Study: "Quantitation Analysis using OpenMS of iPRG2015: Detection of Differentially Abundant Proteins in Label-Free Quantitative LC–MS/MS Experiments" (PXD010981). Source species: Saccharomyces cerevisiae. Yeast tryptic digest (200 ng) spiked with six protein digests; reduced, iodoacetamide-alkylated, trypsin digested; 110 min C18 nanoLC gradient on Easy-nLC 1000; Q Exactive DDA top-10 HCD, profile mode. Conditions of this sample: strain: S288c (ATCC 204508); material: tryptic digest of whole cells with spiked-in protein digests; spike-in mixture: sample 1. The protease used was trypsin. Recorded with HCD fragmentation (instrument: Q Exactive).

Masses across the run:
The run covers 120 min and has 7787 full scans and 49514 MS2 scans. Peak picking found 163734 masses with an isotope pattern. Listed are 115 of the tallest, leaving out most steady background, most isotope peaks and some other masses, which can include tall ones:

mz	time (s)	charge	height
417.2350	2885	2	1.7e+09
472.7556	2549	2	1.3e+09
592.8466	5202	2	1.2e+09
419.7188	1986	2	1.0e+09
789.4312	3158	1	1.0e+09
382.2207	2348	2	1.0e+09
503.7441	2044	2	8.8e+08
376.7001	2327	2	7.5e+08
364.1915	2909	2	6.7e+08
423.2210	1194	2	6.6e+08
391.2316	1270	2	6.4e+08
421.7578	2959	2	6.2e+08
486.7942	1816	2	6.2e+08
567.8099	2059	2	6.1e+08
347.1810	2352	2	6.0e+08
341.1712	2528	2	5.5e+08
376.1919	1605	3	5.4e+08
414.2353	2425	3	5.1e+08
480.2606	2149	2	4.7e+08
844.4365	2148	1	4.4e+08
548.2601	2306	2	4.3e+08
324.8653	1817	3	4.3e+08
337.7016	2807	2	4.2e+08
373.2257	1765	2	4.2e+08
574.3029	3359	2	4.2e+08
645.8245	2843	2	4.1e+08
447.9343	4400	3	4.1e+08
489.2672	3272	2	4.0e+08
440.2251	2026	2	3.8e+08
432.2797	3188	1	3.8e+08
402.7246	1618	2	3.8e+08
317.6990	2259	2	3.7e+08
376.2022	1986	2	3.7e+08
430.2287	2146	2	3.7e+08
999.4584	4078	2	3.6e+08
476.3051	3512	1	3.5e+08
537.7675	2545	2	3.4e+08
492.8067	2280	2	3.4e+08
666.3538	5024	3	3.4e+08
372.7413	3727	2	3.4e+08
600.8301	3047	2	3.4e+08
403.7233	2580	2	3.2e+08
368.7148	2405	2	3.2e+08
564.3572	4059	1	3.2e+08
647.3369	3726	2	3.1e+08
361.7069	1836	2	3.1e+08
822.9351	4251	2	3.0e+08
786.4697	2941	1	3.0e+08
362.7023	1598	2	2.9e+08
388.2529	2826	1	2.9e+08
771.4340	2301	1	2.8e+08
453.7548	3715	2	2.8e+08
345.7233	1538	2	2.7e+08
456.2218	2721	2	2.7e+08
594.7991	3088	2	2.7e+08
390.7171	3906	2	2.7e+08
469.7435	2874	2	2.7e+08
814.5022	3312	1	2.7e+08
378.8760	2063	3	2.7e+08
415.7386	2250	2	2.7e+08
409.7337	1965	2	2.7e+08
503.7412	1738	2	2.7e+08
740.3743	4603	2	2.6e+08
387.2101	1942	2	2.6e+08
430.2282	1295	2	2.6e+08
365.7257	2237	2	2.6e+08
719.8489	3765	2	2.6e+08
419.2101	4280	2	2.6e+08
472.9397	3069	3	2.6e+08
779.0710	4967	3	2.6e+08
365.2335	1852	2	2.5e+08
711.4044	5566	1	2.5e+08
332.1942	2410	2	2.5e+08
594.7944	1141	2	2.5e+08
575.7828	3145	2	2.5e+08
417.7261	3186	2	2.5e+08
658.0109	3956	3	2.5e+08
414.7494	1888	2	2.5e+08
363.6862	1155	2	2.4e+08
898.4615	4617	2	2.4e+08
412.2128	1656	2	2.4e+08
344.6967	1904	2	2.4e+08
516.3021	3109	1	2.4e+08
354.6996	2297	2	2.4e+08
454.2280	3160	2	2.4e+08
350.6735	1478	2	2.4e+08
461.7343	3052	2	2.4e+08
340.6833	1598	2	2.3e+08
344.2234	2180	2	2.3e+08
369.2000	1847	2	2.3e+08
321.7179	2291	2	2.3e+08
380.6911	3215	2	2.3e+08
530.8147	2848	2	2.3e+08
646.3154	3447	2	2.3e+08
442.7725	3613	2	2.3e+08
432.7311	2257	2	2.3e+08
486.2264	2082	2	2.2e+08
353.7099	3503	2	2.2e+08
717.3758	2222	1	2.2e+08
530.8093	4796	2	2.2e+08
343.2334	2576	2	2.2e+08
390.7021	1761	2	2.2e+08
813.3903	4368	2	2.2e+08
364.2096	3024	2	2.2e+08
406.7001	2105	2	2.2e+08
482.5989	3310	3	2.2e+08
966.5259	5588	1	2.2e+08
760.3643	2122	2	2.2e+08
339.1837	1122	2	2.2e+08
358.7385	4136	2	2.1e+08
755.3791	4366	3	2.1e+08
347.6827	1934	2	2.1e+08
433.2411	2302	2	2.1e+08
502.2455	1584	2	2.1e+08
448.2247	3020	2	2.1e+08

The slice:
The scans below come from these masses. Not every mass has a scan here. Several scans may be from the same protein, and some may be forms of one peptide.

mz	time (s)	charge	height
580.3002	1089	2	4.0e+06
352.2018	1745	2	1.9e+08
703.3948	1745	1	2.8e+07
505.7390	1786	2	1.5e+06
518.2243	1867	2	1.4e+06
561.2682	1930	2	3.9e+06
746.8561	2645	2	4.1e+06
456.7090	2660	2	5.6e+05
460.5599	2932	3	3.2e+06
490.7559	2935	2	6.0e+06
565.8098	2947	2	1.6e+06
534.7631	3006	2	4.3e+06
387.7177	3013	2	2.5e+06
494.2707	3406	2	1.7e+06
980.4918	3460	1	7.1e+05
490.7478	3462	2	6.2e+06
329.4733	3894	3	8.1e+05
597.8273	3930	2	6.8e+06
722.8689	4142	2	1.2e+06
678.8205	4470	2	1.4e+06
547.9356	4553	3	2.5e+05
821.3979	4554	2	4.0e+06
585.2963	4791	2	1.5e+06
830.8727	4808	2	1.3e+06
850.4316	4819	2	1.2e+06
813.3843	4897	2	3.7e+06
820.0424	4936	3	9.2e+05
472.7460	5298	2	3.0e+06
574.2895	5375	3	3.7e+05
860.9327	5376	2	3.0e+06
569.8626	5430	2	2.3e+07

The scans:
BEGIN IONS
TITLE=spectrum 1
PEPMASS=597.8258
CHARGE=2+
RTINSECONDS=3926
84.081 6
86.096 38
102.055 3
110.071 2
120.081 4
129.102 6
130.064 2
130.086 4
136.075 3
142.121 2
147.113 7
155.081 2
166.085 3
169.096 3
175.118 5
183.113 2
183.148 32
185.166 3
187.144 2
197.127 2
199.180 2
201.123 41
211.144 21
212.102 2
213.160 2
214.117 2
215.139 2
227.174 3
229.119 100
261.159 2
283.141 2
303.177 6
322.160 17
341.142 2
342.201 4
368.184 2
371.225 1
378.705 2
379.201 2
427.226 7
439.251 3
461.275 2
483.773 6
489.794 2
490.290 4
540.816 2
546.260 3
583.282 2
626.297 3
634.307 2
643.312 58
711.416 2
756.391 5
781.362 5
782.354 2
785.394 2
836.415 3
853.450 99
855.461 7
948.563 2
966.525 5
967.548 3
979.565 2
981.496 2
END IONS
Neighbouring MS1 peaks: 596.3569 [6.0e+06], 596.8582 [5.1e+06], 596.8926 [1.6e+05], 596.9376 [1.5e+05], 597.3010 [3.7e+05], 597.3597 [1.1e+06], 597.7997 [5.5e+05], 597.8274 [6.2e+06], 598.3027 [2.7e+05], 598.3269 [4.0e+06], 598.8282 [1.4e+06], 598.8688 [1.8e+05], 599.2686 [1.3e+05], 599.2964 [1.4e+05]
Suggested sequence: VEIPLPNEAGR
Confidence in the match: 0.99
Fragment matches:
175.12	y1 +R
303.18	y3 +AG
546.26	y5 +NE
643.31	y6 +P
322.16	y6^2+
756.39	y7 +L
378.71	y7^2+
853.45	y8 +P
427.23	y8^2+
966.53	y9 +I
483.77	y9^2+
229.12	b2 +VE
342.20	b3 +I
439.25	b4 +P
626.30	y6-17
836.42	y8-17
201.12	a2
183.15	internal IP-28
211.14	internal IP
212.10	internal PN
341.14	internal PNE
86.10	Imm-L/I
102.06	Imm-E

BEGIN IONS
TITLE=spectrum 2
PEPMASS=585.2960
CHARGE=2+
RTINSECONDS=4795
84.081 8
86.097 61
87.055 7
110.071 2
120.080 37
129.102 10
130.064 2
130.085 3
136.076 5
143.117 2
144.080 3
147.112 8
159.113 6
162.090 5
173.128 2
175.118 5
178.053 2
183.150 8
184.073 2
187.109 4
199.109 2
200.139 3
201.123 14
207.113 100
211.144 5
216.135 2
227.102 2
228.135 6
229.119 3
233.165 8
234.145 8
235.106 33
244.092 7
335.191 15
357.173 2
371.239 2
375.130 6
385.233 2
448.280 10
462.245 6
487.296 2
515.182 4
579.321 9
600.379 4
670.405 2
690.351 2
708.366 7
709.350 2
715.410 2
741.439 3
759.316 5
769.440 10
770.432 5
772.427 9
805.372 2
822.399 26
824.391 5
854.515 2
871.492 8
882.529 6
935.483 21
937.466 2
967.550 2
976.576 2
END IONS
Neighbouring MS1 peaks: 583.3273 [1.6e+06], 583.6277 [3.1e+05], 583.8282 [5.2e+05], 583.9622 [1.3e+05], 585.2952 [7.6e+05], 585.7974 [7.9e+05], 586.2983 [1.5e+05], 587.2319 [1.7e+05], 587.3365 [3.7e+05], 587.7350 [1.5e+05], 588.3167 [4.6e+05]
Suggested sequence: SFLNEMLTSK
Confidence in the match: 0.99
Fragment matches:
147.11	y1 +K
234.15	y2 +S
335.19	y3 +T
448.28	y4 +L
579.32	y5 +M
708.37	y6 +E
822.40	y7 +N
935.48	y8 +L
235.11	b2 +SF
129.10	y1-18
130.09	y1-17
216.14	y2-18
690.35	y6-18
805.37	y7-17
207.11	a2
200.14	internal LN-28
228.14	internal LN
244.09	internal NE
375.13	internal NEM
84.08	Imm-K-17
86.10	Imm-L/I
87.06	Imm-N
120.08	Imm-F

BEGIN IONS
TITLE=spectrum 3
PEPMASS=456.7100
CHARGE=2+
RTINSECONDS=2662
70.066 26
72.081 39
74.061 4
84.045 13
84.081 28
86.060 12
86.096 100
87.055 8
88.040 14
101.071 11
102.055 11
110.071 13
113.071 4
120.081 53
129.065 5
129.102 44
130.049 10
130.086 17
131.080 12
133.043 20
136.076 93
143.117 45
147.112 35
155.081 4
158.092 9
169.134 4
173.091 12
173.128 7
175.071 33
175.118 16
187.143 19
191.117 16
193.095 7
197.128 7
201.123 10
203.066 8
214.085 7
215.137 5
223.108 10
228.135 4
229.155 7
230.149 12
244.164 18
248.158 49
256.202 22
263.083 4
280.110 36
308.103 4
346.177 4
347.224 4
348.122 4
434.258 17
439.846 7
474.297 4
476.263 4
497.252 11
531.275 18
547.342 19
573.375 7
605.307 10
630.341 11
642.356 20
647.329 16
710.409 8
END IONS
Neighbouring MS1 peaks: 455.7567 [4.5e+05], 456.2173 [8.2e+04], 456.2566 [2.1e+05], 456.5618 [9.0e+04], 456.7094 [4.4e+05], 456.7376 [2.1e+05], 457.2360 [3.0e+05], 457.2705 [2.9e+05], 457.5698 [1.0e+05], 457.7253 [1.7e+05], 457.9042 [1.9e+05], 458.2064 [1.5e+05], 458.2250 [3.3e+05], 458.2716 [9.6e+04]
Suggested sequence: C(cam)FEIDTK
Confidence in the match: 0.95
Fragment matches:
147.11	y1 +K
248.16	y2 +T
476.26	y4 +ID
605.31	y5 +E
308.10	b2 +C(cam)F
129.10	y1-18
130.09	y1-17
230.15	y2-18
133.04	a1
280.11	a2
84.05	Imm-E-18
84.08	Imm-K-17
86.10	Imm-L/I
88.04	Imm-D
102.06	Imm-E
120.08	Imm-F

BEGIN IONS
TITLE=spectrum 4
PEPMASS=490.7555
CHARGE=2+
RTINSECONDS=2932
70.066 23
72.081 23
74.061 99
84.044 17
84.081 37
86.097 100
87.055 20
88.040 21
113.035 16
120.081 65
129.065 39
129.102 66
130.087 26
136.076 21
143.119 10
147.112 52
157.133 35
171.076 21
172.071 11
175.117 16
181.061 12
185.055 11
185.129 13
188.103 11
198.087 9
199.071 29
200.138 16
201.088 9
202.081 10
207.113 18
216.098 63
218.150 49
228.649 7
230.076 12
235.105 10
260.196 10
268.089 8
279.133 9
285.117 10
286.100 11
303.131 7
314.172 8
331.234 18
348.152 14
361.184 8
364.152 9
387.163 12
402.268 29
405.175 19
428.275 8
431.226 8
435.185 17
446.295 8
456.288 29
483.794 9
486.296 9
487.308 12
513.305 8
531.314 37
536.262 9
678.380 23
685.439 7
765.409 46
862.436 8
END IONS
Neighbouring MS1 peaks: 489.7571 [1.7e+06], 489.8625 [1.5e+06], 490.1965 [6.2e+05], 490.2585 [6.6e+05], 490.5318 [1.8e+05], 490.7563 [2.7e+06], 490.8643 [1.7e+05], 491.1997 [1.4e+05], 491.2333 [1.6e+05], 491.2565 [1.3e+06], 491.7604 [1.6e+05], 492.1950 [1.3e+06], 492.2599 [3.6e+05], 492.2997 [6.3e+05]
Suggested sequence: TNSFEALAK
Confidence in the match: 0.99
Fragment matches:
147.11	y1 +K
218.15	y2 +A
331.23	y3 +L
402.27	y4 +A
531.31	y5 +E
678.38	y6 +F
765.41	y7 +S
216.10	b2 +TN
303.13	b3 +S
129.10	y1-18
130.09	y1-17
200.14	y2-18
513.31	y5-18
862.44	y8-17
431.23	y8-18^2+
198.09	b2-18
199.07	b2-17
285.12	b3-18
286.10	b3-17
74.06	a1
188.10	a2
157.13	internal AL-28
185.13	internal AL
201.09	internal EA
202.08	internal NS
207.11	internal SF-28
235.11	internal SF
314.17	internal EAL
348.15	internal FEA
364.15	internal SFE
435.19	internal SFEA
84.04	Imm-E-18
84.08	Imm-K-17
86.10	Imm-L/I
87.06	Imm-N
120.08	Imm-F

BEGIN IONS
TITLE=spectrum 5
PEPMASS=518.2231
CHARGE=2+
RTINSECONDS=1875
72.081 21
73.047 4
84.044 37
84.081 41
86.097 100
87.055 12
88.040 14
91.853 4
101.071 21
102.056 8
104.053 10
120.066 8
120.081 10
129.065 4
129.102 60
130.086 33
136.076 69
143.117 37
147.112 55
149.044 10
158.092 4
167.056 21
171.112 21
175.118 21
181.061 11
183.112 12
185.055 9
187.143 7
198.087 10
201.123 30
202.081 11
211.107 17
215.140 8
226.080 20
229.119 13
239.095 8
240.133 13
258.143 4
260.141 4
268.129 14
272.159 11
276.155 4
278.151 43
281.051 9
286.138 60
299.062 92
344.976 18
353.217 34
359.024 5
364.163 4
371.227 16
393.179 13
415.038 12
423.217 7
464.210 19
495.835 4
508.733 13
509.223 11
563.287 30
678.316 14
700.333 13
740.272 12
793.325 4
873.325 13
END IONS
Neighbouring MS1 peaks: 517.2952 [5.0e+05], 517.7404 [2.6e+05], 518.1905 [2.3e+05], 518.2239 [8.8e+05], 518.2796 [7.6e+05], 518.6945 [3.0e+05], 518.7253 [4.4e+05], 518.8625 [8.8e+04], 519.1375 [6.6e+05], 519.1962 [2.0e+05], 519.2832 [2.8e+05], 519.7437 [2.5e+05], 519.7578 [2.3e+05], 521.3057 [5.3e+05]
Suggested sequence: QNDDGLDMK
Confidence in the match: 0.99
Fragment matches:
147.11	y1 +K
278.15	y2 +M
393.18	y3 +D
563.29	y5 +GL
678.32	y6 +D
793.33	y7 +D
129.10	y1-18
130.09	y1-17
260.14	y2-18
226.08	b2-17
740.27	b7-18
101.07	a1
509.22	prec-18^2+
286.14	internal DGL
84.04	Imm-Q-17
84.08	Imm-K-17
86.10	Imm-L/I
87.06	Imm-N
88.04	Imm-D
104.05	Imm-M

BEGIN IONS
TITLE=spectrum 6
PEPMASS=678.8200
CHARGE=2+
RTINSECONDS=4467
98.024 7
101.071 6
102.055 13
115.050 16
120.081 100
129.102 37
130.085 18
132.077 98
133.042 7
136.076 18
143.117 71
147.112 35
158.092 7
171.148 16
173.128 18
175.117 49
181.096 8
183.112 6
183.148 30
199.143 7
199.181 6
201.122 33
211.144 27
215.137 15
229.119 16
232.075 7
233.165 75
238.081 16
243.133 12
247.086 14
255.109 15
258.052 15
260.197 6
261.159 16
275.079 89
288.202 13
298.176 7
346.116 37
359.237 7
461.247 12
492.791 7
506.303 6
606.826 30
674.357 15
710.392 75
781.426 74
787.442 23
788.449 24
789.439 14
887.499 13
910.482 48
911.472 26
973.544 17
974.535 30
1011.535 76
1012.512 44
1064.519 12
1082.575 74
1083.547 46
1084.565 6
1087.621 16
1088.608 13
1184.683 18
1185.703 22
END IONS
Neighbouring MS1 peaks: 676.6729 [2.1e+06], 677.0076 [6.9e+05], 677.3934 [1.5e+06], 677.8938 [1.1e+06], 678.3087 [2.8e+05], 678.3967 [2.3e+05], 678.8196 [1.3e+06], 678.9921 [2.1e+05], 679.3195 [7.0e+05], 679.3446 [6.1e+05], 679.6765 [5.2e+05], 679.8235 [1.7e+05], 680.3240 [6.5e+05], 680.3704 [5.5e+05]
Suggested sequence: NC(cam)ATEAGFFAIR
Confidence in the match: 0.99
Fragment matches:
175.12	y1 +R
288.20	y2 +I
359.24	y3 +A
506.30	y4 +F
710.39	y6 +GF
781.43	y7 +A
910.48	y8 +E
1011.54	y9 +T
1082.58	y10 +A
275.08	b2 +NC(cam)
346.12	b3 +A
158.09	y1-17
258.05	b2-17
247.09	a2
102.06	Imm-E
120.08	Imm-F
133.04	Imm-C(cam)

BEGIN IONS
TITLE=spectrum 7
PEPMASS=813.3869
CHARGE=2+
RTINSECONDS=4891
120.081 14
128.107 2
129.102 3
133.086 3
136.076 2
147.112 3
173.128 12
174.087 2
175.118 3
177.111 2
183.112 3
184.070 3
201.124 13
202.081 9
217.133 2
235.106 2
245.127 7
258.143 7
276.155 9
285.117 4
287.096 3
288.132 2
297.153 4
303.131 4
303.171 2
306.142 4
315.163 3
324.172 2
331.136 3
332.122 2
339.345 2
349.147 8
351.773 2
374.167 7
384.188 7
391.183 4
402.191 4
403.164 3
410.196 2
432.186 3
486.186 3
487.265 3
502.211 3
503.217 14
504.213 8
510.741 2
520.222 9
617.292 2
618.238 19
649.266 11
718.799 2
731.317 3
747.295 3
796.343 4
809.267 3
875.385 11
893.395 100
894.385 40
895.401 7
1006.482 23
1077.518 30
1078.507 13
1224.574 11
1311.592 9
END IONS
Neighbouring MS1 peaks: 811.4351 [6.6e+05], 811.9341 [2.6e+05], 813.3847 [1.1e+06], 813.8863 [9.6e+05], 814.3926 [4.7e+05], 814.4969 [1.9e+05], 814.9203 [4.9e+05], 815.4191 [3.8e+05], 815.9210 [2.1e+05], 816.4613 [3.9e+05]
Suggested sequence: VTNSFALPFEEDEK
Confidence in the match: 0.99
Fragment matches:
147.11	y1 +K
276.16	y2 +E
391.18	y3 +D
520.22	y4 +E
649.27	y5 +E
796.34	y6 +F
893.40	y7 +P
1006.48	y8 +L
1077.52	y9 +A
1224.57	y10 +F
1311.59	y11 +S
201.12	b2 +VT
315.16	b3 +N
402.19	b4 +S
129.10	y1-18
258.14	y2-18
502.21	y4-18
875.39	y7-18
183.11	b2-18
297.15	b3-18
384.19	b4-18
173.13	a2
174.09	internal NS-28
184.07	internal NS-18
202.08	internal NS
217.13	internal PF-28
235.11	internal SF
245.13	internal PF
285.12	internal TNS-18
288.13	internal SFA-18
303.13	internal TNS
306.14	internal SFA
503.22	internal PFEE
618.24	internal PFEED
120.08	Imm-F

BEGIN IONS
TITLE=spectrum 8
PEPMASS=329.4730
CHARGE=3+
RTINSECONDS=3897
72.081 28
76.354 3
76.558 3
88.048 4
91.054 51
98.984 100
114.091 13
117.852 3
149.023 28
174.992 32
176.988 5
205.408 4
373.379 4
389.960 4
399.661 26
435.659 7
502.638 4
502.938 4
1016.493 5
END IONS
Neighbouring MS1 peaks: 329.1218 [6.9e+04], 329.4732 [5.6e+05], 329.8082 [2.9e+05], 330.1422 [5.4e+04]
Suggested sequence: no reliable match

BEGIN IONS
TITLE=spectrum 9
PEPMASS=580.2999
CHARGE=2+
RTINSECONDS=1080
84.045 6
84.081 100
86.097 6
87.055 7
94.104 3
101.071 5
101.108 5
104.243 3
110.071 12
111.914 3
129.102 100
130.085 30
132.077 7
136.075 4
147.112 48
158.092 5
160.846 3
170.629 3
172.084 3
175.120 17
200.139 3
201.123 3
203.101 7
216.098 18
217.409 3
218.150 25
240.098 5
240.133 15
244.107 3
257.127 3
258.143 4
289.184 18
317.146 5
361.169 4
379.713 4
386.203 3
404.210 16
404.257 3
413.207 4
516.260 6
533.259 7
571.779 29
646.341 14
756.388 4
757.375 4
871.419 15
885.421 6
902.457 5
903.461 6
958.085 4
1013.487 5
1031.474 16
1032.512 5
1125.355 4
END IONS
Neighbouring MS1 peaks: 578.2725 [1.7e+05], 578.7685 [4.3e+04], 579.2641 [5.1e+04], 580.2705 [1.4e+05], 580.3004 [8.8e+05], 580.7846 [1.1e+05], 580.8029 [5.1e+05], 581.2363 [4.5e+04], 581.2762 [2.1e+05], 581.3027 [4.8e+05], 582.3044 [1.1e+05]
Suggested sequence: KEQQLEDAAK
Confidence in the match: 0.99
Fragment matches:
147.11	y1 +K
218.15	y2 +A
289.18	y3 +A
404.21	y4 +D
533.26	y5 +E
646.34	y6 +L
902.46	y8 +QQ
516.26	y9^2+ +E
258.14	b2 +KE
386.20	b3 +Q
756.39	b6 +QLE
871.42	b7 +D
1013.49	b9 +AA
129.10	y1-18
130.09	y1-17
200.14	y2-18
201.12	y2-17
757.38	y7-17
885.42	y8-17
240.13	b2-18
101.11	a1
571.78	prec-17^2+
257.13	internal QQ
84.05	Imm-E-18
84.08	Imm-K-17
86.10	Imm-L/I
101.07	Imm-Q
903.46	y8 M+1

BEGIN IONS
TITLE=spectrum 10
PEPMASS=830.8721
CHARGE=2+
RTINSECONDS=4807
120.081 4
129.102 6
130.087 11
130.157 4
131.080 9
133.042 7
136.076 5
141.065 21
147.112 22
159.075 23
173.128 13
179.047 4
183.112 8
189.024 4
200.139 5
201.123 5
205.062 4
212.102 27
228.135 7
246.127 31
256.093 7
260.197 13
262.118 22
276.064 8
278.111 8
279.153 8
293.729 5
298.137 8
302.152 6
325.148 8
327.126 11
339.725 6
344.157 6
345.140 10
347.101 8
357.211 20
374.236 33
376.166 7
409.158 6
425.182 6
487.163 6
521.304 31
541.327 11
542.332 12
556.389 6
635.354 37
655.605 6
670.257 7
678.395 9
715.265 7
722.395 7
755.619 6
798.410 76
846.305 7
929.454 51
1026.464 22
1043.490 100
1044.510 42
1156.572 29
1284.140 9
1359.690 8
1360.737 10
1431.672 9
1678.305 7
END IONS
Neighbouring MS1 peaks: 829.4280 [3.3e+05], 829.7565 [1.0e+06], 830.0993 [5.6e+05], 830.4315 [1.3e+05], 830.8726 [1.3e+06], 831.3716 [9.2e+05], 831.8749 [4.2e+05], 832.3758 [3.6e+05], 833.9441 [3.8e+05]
Suggested sequence: GTADC(cam)LNMYNFNLK
Confidence in the match: 0.99
Fragment matches:
147.11	y1 +K
260.20	y2 +L
374.24	y3 +N
521.30	y4 +F
635.35	y5 +N
798.41	y6 +Y
929.45	y7 +M
1043.49	y8 +N
1156.57	y9 +L
159.08	b2 +GT
345.14	b4 +AD
129.10	y1-18
130.09	y1-17
357.21	y3-17
1026.46	y8-17
141.07	b2-18
212.10	b3-18
327.13	b4-18
487.16	b5-18
715.27	b7-17
846.31	b8-17
131.08	a2
200.14	internal LN-28
228.14	internal LN
262.12	internal NF
276.06	internal DC(cam)
278.11	internal YN
347.10	internal ADC(cam)
425.18	internal YNF
120.08	Imm-F
133.04	Imm-C(cam)
136.08	Imm-Y

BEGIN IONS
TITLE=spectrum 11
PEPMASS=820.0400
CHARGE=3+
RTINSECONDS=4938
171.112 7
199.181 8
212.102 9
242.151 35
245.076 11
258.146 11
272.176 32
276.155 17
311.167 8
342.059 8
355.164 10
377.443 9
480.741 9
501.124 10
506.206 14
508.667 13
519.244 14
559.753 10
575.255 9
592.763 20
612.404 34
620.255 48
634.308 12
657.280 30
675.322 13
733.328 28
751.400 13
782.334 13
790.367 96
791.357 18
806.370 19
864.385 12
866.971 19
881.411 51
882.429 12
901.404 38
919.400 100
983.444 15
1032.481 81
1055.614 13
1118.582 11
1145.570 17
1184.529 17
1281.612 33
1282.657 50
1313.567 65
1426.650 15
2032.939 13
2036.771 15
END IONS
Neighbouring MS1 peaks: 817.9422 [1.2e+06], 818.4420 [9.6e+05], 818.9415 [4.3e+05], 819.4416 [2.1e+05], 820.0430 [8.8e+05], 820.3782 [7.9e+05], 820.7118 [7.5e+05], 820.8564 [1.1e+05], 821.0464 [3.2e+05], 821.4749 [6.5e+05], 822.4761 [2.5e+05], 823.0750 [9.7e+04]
Suggested sequence: WLNC(cam)HAVTSDEILEGLNDDEK
Confidence in the match: 0.99
Fragment matches:
276.16	y2 +EK
506.21	y4 +DD
620.26	y5 +N
733.33	y6 +L
790.37	y7 +G
919.40	y8 +E
1032.48	y9 +L
1145.57	y10 +I
782.33	b6
881.41	b7 +V
1184.53	b10 +TSD
592.76	b10^2+
1313.57	b11 +E
657.28	b11^2+
1426.65	b12 +I
258.15	y2-18
901.40	y8-18
864.39	b7-17
272.18	a2
171.11	internal AV
245.08	internal DE

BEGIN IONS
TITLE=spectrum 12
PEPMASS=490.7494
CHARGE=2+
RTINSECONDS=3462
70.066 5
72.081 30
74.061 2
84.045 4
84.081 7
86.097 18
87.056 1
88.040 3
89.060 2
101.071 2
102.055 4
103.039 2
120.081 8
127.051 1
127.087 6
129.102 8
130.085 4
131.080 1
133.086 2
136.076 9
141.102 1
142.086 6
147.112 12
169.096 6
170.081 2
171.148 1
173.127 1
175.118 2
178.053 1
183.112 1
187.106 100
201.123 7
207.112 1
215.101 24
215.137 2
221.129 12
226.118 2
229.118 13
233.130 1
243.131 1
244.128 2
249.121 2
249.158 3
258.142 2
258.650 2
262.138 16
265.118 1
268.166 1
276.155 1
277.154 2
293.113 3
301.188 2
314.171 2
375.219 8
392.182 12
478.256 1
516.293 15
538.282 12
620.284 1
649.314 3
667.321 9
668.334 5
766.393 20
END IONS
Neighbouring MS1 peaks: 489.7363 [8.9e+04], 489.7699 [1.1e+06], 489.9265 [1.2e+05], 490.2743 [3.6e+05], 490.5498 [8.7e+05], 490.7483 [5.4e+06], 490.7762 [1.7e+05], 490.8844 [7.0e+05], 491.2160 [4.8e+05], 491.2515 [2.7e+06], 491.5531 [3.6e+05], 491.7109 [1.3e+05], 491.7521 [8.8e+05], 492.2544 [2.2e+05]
Suggested sequence: DVVEYLDK
Confidence in the match: 0.99
Fragment matches:
147.11	y1 +K
262.14	y2 +D
375.22	y3 +L
538.28	y4 +Y
667.32	y5 +E
766.39	y6 +V
215.10	b2 +DV
314.17	b3 +V
129.10	y1-18
130.09	y1-17
244.13	y2-18
649.31	y5-18
88.04	a1
187.11	a2
201.12	internal VE-28
229.12	internal VE
249.16	internal YL-28
265.12	internal EY-28
277.15	internal YL
293.11	internal EY
392.18	internal VEY
72.08	Imm-V
84.05	Imm-E-18
84.08	Imm-K-17
86.10	Imm-L/I
102.06	Imm-E
136.08	Imm-Y

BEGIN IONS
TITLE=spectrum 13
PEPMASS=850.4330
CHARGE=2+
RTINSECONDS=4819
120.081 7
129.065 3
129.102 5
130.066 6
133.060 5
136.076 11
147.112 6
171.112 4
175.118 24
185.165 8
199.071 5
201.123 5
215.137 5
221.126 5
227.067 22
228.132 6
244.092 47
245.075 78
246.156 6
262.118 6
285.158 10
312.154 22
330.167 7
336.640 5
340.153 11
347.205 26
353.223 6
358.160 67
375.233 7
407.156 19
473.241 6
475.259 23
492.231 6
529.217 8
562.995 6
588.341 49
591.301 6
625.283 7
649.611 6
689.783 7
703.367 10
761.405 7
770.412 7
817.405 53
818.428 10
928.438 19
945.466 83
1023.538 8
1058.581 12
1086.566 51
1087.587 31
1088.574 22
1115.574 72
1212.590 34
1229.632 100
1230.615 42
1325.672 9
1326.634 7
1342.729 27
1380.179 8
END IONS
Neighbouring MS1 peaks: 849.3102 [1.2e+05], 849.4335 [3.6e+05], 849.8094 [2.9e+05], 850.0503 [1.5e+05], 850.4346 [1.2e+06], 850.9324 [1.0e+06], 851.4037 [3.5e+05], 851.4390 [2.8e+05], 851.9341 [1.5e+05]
Suggested sequence: EDIINGLQNDLQTAR
Confidence in the match: 0.99
Fragment matches:
175.12	y1 +R
246.16	y2 +A
347.21	y3 +T
475.26	y4 +Q
588.34	y5 +L
703.37	y6 +D
817.41	y7 +N
945.47	y8 +Q
473.24	y8^2+
1115.57	y10 +GL
1229.63	y11 +N
1342.73	y12 +I
245.08	b2 +ED
358.16	b3 +I
928.44	y8-17
1212.59	y11-17
1325.67	y12-17
227.07	b2-18
340.15	b3-18
625.28	b6-17
330.17	a3
171.11	internal GL
228.13	internal IN

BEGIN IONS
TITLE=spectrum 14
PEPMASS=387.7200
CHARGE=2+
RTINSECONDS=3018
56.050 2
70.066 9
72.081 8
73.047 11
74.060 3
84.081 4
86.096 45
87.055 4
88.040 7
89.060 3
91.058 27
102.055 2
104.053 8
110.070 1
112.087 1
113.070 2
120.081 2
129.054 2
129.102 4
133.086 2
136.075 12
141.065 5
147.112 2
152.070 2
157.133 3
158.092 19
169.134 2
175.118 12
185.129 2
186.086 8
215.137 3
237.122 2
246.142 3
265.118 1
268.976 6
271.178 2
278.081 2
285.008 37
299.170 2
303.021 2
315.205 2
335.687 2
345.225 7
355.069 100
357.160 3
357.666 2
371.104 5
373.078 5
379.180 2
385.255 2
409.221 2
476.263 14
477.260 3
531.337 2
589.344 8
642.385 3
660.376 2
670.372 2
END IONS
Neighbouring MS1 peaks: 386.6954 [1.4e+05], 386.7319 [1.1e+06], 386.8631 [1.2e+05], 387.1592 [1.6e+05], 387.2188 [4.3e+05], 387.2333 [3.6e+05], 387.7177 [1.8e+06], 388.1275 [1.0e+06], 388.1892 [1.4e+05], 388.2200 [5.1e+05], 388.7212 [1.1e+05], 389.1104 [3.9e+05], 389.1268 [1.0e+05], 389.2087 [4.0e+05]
Suggested sequence: NALMGLR
Confidence in the match: 0.90
Fragment matches:
175.12	y1 +R
345.23	y3 +GL
476.26	y4 +M
589.34	y5 +L
660.38	y6 +A
186.09	b2 +NA
299.17	b3 +L
87.06	a1
158.09	a2
271.18	a3
86.10	Imm-L/I
104.05	Imm-M
112.09	Imm-R-17

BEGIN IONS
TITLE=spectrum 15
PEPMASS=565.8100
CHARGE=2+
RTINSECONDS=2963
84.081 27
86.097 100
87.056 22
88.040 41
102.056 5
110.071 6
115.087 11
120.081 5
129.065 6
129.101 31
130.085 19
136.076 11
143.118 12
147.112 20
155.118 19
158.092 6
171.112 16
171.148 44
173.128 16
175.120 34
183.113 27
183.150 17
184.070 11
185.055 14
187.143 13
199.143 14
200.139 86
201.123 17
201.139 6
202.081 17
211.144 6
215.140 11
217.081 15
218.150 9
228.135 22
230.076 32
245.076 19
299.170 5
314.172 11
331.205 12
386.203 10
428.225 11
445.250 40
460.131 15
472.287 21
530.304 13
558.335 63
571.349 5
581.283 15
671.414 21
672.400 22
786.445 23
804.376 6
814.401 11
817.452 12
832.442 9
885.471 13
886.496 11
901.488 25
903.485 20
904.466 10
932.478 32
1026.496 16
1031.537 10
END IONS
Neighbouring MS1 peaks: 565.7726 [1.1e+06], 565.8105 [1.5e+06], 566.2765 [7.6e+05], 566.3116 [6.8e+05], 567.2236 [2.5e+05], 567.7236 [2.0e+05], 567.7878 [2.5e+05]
Suggested sequence: not identified

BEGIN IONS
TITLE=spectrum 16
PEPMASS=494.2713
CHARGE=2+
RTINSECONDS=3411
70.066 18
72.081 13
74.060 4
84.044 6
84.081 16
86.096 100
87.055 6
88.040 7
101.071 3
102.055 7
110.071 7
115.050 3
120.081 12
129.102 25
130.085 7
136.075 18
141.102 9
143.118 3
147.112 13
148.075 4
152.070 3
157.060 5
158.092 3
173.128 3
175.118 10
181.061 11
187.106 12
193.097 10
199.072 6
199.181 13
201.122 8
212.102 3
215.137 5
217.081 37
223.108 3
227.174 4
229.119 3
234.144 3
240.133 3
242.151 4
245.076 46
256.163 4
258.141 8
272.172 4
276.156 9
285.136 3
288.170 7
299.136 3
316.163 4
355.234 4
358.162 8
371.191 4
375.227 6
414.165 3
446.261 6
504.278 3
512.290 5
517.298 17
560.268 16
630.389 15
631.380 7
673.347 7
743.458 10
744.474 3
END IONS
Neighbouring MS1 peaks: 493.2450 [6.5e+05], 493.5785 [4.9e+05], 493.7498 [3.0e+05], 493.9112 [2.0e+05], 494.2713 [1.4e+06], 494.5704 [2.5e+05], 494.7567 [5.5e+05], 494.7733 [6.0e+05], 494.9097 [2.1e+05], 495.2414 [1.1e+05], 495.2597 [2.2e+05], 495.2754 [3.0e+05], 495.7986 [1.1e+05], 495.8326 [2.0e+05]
Suggested sequence: DELIAAVEK
Confidence in the match: 0.99
Fragment matches:
147.11	y1 +K
276.16	y2 +E
375.23	y3 +V
446.26	y4 +A
517.30	y5 +A
630.39	y6 +I
743.46	y7 +L
245.08	b2 +DE
358.16	b3 +L
129.10	y1-18
130.09	y1-17
258.14	y2-18
88.04	a1
217.08	a2
199.18	internal LI-28
201.12	internal VE-28
227.17	internal LI
229.12	internal VE
242.15	internal AAV
355.23	internal IAAV
371.19	internal AAVE
72.08	Imm-V
84.04	Imm-E-18
84.08	Imm-K-17
86.10	Imm-L/I
102.06	Imm-E

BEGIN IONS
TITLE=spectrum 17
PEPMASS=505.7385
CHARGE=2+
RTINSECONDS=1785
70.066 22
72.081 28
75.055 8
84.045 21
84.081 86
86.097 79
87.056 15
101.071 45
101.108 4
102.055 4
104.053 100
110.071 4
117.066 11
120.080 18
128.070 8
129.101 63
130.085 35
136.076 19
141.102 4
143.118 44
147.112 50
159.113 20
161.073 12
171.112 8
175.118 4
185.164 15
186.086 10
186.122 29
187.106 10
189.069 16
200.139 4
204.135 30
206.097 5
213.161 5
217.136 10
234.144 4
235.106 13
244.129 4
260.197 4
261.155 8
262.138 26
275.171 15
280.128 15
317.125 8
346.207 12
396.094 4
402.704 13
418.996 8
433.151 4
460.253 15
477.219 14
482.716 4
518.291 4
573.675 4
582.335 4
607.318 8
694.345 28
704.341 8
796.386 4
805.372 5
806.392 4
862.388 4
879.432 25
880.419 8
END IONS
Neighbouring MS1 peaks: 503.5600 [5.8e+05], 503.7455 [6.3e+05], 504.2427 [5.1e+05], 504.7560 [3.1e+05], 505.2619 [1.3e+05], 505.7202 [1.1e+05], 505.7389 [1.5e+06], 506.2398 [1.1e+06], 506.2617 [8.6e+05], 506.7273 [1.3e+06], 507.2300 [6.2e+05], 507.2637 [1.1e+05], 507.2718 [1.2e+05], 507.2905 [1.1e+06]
Suggested sequence: MGQSFNAAGK
Confidence in the match: 0.99
Fragment matches:
147.11	y1 +K
204.14	y2 +G
275.17	y3 +A
346.21	y4 +A
460.25	y5 +N
607.32	y6 +F
694.35	y7 +S
879.43	y9 +GQ
189.07	b2 +MG
317.13	b3 +Q
129.10	y1-18
130.09	y1-17
186.12	y2-18
187.11	y2-17
402.70	y8-18^2+
161.07	a2
84.05	Imm-Q-17
84.08	Imm-K-17
87.06	Imm-N
101.07	Imm-Q
101.11	Imm-K
104.05	Imm-M
120.08	Imm-F

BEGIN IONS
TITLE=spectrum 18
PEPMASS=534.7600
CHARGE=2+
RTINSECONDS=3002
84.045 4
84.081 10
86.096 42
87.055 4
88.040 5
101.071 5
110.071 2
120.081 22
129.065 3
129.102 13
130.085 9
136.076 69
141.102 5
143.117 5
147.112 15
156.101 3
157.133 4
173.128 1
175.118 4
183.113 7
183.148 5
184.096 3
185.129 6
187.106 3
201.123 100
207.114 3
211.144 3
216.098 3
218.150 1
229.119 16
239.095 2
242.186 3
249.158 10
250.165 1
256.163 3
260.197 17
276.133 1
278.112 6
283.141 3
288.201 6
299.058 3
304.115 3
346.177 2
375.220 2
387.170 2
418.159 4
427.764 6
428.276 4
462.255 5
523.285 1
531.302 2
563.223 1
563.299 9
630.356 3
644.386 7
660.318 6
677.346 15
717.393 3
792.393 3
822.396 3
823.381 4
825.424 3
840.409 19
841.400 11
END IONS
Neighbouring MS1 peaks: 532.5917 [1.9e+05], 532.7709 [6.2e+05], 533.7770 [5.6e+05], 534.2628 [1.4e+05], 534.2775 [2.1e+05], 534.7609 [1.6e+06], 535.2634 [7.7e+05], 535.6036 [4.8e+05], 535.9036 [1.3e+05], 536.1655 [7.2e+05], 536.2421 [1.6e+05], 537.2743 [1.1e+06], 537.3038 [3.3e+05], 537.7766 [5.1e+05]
Suggested sequence: DLYNTSDLK
Confidence in the match: 0.90
Fragment matches:
147.11	y1 +K
260.20	y2 +L
375.22	y3 +D
462.26	y4 +S
563.30	y5 +T
677.35	y6 +N
840.41	y7 +Y
229.12	b2 +DL
129.10	y1-18
130.09	y1-17
242.19	y2-18
660.32	y6-17
822.40	y7-18
823.38	y7-17
88.04	a1
201.12	a2
216.10	internal NT
278.11	internal YN
304.12	internal TSD
418.16	internal NTSD
84.08	Imm-K-17
86.10	Imm-L/I
87.06	Imm-N
136.08	Imm-Y

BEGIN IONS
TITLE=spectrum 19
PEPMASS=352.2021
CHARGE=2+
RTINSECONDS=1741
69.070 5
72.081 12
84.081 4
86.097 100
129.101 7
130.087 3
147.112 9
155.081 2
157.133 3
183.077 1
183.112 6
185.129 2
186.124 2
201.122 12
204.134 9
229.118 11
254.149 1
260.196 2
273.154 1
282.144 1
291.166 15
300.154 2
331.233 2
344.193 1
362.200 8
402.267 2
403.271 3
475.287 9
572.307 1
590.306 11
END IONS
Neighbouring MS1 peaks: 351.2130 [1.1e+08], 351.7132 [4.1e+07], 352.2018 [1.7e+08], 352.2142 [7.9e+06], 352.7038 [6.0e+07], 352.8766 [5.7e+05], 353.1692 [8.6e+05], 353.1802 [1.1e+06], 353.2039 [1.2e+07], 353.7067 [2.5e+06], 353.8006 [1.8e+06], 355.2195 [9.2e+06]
Suggested sequence: IDLASGK
Confidence in the match: 0.99
Fragment matches:
147.11	y1 +K
204.13	y2 +G
291.17	y3 +S
362.20	y4 +A
475.29	y5 +L
229.12	b2 +ID
129.10	y1-18
130.09	y1-17
186.12	y2-18
273.15	y3-18
344.19	y4-18
572.31	y6-18
201.12	a2
157.13	internal LA-28
185.13	internal LA
300.15	internal DLA
84.08	Imm-K-17
86.10	Imm-L/I

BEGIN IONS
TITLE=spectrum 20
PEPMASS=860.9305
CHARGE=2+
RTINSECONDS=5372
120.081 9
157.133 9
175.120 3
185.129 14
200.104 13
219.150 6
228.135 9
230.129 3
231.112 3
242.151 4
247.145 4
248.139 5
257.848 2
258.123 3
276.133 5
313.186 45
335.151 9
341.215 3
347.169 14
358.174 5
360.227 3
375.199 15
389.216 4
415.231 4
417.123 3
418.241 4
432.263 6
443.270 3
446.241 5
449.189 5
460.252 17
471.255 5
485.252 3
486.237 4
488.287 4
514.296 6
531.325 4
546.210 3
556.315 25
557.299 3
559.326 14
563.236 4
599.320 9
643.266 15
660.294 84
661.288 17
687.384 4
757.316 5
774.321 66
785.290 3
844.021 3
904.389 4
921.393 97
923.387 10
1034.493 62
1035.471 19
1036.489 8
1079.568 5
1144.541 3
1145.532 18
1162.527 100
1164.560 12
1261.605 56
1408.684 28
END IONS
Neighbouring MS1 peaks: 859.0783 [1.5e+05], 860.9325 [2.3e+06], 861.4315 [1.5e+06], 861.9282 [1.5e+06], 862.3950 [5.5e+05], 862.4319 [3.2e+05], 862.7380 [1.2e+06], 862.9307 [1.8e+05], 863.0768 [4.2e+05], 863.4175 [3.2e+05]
Suggested sequence: LAQFVQLFNPNNC(cam)R
Confidence in the match: 0.99
Fragment matches:
175.12	y1 +R
335.15	y2 +C(cam)
449.19	y3 +N
563.24	y4 +N
660.29	y5 +P
774.32	y6 +N
921.39	y7 +F
1034.49	y8 +L
1162.53	y9 +Q
1261.61	y10 +V
1408.68	y11 +F
185.13	b2 +LA
313.19	b3 +Q
460.25	b4 +F
559.33	b5 +V
687.38	b6 +Q
546.21	y4-17
643.27	y5-17
757.32	y6-17
904.39	y7-17
1145.53	y9-17
157.13	a2
432.26	a4
200.10	internal AQ
219.15	internal FV-28
228.14	internal VQ
242.15	internal QL
247.15	internal FV
248.14	internal QF-28
276.13	internal QF
389.22	internal QLF
446.24	internal AQFV
488.29	internal FVQL
120.08	Imm-F

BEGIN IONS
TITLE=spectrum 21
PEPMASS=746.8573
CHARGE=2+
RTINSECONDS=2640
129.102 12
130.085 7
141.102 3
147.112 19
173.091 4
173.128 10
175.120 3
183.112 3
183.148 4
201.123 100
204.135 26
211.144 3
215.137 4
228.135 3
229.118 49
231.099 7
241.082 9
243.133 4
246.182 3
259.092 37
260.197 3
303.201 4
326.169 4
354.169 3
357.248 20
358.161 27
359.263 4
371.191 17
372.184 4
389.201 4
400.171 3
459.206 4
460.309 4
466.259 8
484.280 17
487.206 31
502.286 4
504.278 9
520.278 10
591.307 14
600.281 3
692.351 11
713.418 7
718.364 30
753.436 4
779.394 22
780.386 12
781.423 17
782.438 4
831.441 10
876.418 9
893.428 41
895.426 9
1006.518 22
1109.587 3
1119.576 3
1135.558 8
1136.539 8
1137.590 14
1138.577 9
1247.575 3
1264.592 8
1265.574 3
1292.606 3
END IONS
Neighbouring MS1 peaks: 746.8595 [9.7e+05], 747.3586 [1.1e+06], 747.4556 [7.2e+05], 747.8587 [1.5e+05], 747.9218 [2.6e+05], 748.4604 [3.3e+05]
Suggested sequence: DIEEINSTSSNVGK
Confidence in the match: 0.99
Fragment matches:
147.11	y1 +K
204.14	y2 +G
303.20	y3 +V
504.28	y5 +SN
591.31	y6 +S
692.35	y7 +T
779.39	y8 +S
893.43	y9 +N
1006.52	y10 +I
1135.56	y11 +E
1264.59	y12 +E
229.12	b2 +DI
358.16	b3 +E
487.21	b4 +E
600.28	b5 +I
129.10	y1-18
130.09	y1-17
876.42	y9-17
1247.58	y12-17
201.12	a2
459.21	a4
215.14	internal IE-28
228.14	internal IN
231.10	internal EE-28
241.08	internal EE-18
243.13	internal IE
259.09	internal EE

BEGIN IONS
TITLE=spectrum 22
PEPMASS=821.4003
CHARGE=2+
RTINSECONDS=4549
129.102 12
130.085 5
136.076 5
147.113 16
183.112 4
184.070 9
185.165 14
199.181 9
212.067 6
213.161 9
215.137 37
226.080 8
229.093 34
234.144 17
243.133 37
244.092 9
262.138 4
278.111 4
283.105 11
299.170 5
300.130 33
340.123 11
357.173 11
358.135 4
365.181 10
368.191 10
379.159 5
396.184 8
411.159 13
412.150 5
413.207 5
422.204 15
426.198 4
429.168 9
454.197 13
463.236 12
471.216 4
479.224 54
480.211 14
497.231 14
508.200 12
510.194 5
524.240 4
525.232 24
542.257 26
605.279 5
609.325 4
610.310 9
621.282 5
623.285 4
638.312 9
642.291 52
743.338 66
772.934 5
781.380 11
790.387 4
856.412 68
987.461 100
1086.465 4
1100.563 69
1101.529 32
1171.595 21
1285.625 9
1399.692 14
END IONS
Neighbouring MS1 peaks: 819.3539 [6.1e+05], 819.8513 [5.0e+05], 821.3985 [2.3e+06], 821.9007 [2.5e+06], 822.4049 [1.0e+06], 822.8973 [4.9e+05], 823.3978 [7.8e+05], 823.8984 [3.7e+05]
Suggested sequence: LENNALMLTYGGMSK
Confidence in the match: 0.99
Fragment matches:
147.11	y1 +K
234.14	y2 +S
365.18	y3 +M
422.20	y4 +G
479.22	y5 +G
642.29	y6 +Y
743.34	y7 +T
856.41	y8 +L
987.46	y9 +M
1100.56	y10 +L
1171.60	y11 +A
1285.63	y12 +N
1399.69	y13 +N
243.13	b2 +LE
357.17	b3 +N
471.22	b4 +N
542.26	b5 +A
129.10	y1-18
130.09	y1-17
454.20	b4-17
524.24	b5-18
525.23	b5-17
638.31	b6-17
215.14	a2
226.08	internal EN-18
229.09	internal NN
244.09	internal EN
278.11	internal YGG
299.17	internal NAL
300.13	internal NNA
340.12	internal ENN-18
358.14	internal ENN
379.16	internal TYGG
136.08	Imm-Y

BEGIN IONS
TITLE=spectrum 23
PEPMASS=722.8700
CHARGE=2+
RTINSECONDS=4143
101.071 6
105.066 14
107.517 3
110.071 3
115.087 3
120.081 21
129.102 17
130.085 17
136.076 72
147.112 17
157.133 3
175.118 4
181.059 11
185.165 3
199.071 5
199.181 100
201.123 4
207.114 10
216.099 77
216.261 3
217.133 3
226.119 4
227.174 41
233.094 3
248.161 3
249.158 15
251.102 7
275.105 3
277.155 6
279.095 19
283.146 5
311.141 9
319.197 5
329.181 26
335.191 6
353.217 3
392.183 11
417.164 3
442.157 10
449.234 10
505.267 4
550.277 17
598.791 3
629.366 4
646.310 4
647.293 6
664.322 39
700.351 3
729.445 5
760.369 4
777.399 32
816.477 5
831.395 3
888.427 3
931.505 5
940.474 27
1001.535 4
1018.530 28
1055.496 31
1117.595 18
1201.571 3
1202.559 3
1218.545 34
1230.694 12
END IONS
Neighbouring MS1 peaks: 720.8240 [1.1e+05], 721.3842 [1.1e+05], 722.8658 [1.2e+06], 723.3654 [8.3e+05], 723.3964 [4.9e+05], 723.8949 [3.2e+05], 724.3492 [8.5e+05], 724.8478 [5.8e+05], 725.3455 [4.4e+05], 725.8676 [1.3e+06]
Suggested sequence: LLYDYLNTNSTK
Confidence in the match: 0.99
Fragment matches:
147.11	y1 +K
248.16	y2 +T
335.19	y3 +S
449.23	y4 +N
550.28	y5 +T
664.32	y6 +N
777.40	y7 +L
940.47	y8 +Y
1055.50	y9 +D
1218.55	y10 +Y
227.17	b2 +LL
505.27	b4 +YD
129.10	y1-18
130.09	y1-17
646.31	y6-18
647.29	y6-17
760.37	y7-17
199.18	a2
216.10	internal NT
249.16	internal LY-28
251.10	internal YD-28
277.16	internal LY
279.10	internal YD
329.18	internal LNT
392.18	internal LYD
442.16	internal YDY
136.08	Imm-Y

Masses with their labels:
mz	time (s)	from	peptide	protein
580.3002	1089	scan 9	KEQQLEDAAK	CLC1
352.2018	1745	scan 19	IDLASGK	RPS4B
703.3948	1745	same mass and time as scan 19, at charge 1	IDLASGK	RPS4B
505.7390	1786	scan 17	MGQSFNAAGK	TIM10
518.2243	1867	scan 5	QNDDGLDMK	NOP4
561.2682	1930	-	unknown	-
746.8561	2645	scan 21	DIEEINSTSSNVGK	BUG1
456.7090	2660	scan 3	C(cam)FEIDTK	ATG21
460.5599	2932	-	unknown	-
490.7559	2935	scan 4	TNSFEALAK	ESS1
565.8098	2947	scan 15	unknown	-
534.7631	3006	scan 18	DLYNTSDLK	YER134C
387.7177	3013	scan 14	NALMGLR	NOP4
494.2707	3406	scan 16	DELIAAVEK	BUG1
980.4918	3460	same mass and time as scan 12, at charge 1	DVVEYLDK	RPN8
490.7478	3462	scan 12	DVVEYLDK	RPN8
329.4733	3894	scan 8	unknown	-
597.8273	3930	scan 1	VEIPLPNEAGR	RPT4
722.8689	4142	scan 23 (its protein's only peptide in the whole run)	LLYDYLNTNSTK	MSI1 (rests on one peptide)
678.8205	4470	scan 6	NC(cam)ATEAGFFAIR	RPT4
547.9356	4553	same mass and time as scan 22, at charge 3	LENNALMLTYGGMSK	ETR1
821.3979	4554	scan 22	LENNALMLTYGGMSK	ETR1
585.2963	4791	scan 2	SFLNEMLTSK	YLR126C
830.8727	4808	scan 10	GTADC(cam)LNMYNFNLK	KEX1
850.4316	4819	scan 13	EDIINGLQNDLQTAR	BUG1
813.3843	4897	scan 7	VTNSFALPFEEDEK	RPN8
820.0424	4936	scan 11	WLNC(cam)HAVTSDEILEGLNDDEK	NOP4
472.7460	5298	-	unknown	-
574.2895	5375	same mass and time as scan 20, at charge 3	LAQFVQLFNPNNC(cam)R	MTR2
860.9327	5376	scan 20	LAQFVQLFNPNNC(cam)R	MTR2
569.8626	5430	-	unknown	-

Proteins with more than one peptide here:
- Scans 1 and 6: 2 peptides of 26S proteasome subunit RPT4 (RPT4, P53549). These scans cover residues 347-357 and 393-404 of its 437 residues.
- Scans 5, 11 and 14: 3 peptides of Nucleolar protein 4 (NOP4, P37838). These scans cover residues 18-26 and 565-592 of its 685 residues.
- Scans 7 and 12: 2 peptides of 26S proteasome regulatory subunit RPN8 (RPN8, Q08723). These scans cover residues 48-61 and 206-213 of its 338 residues.
- Scans 13, 16 and 21: 3 peptides of Binder of USO1 and GRH1 protein 1 (BUG1, Q12191). These scans cover residues 106-119 and 239-262 of its 341 residues.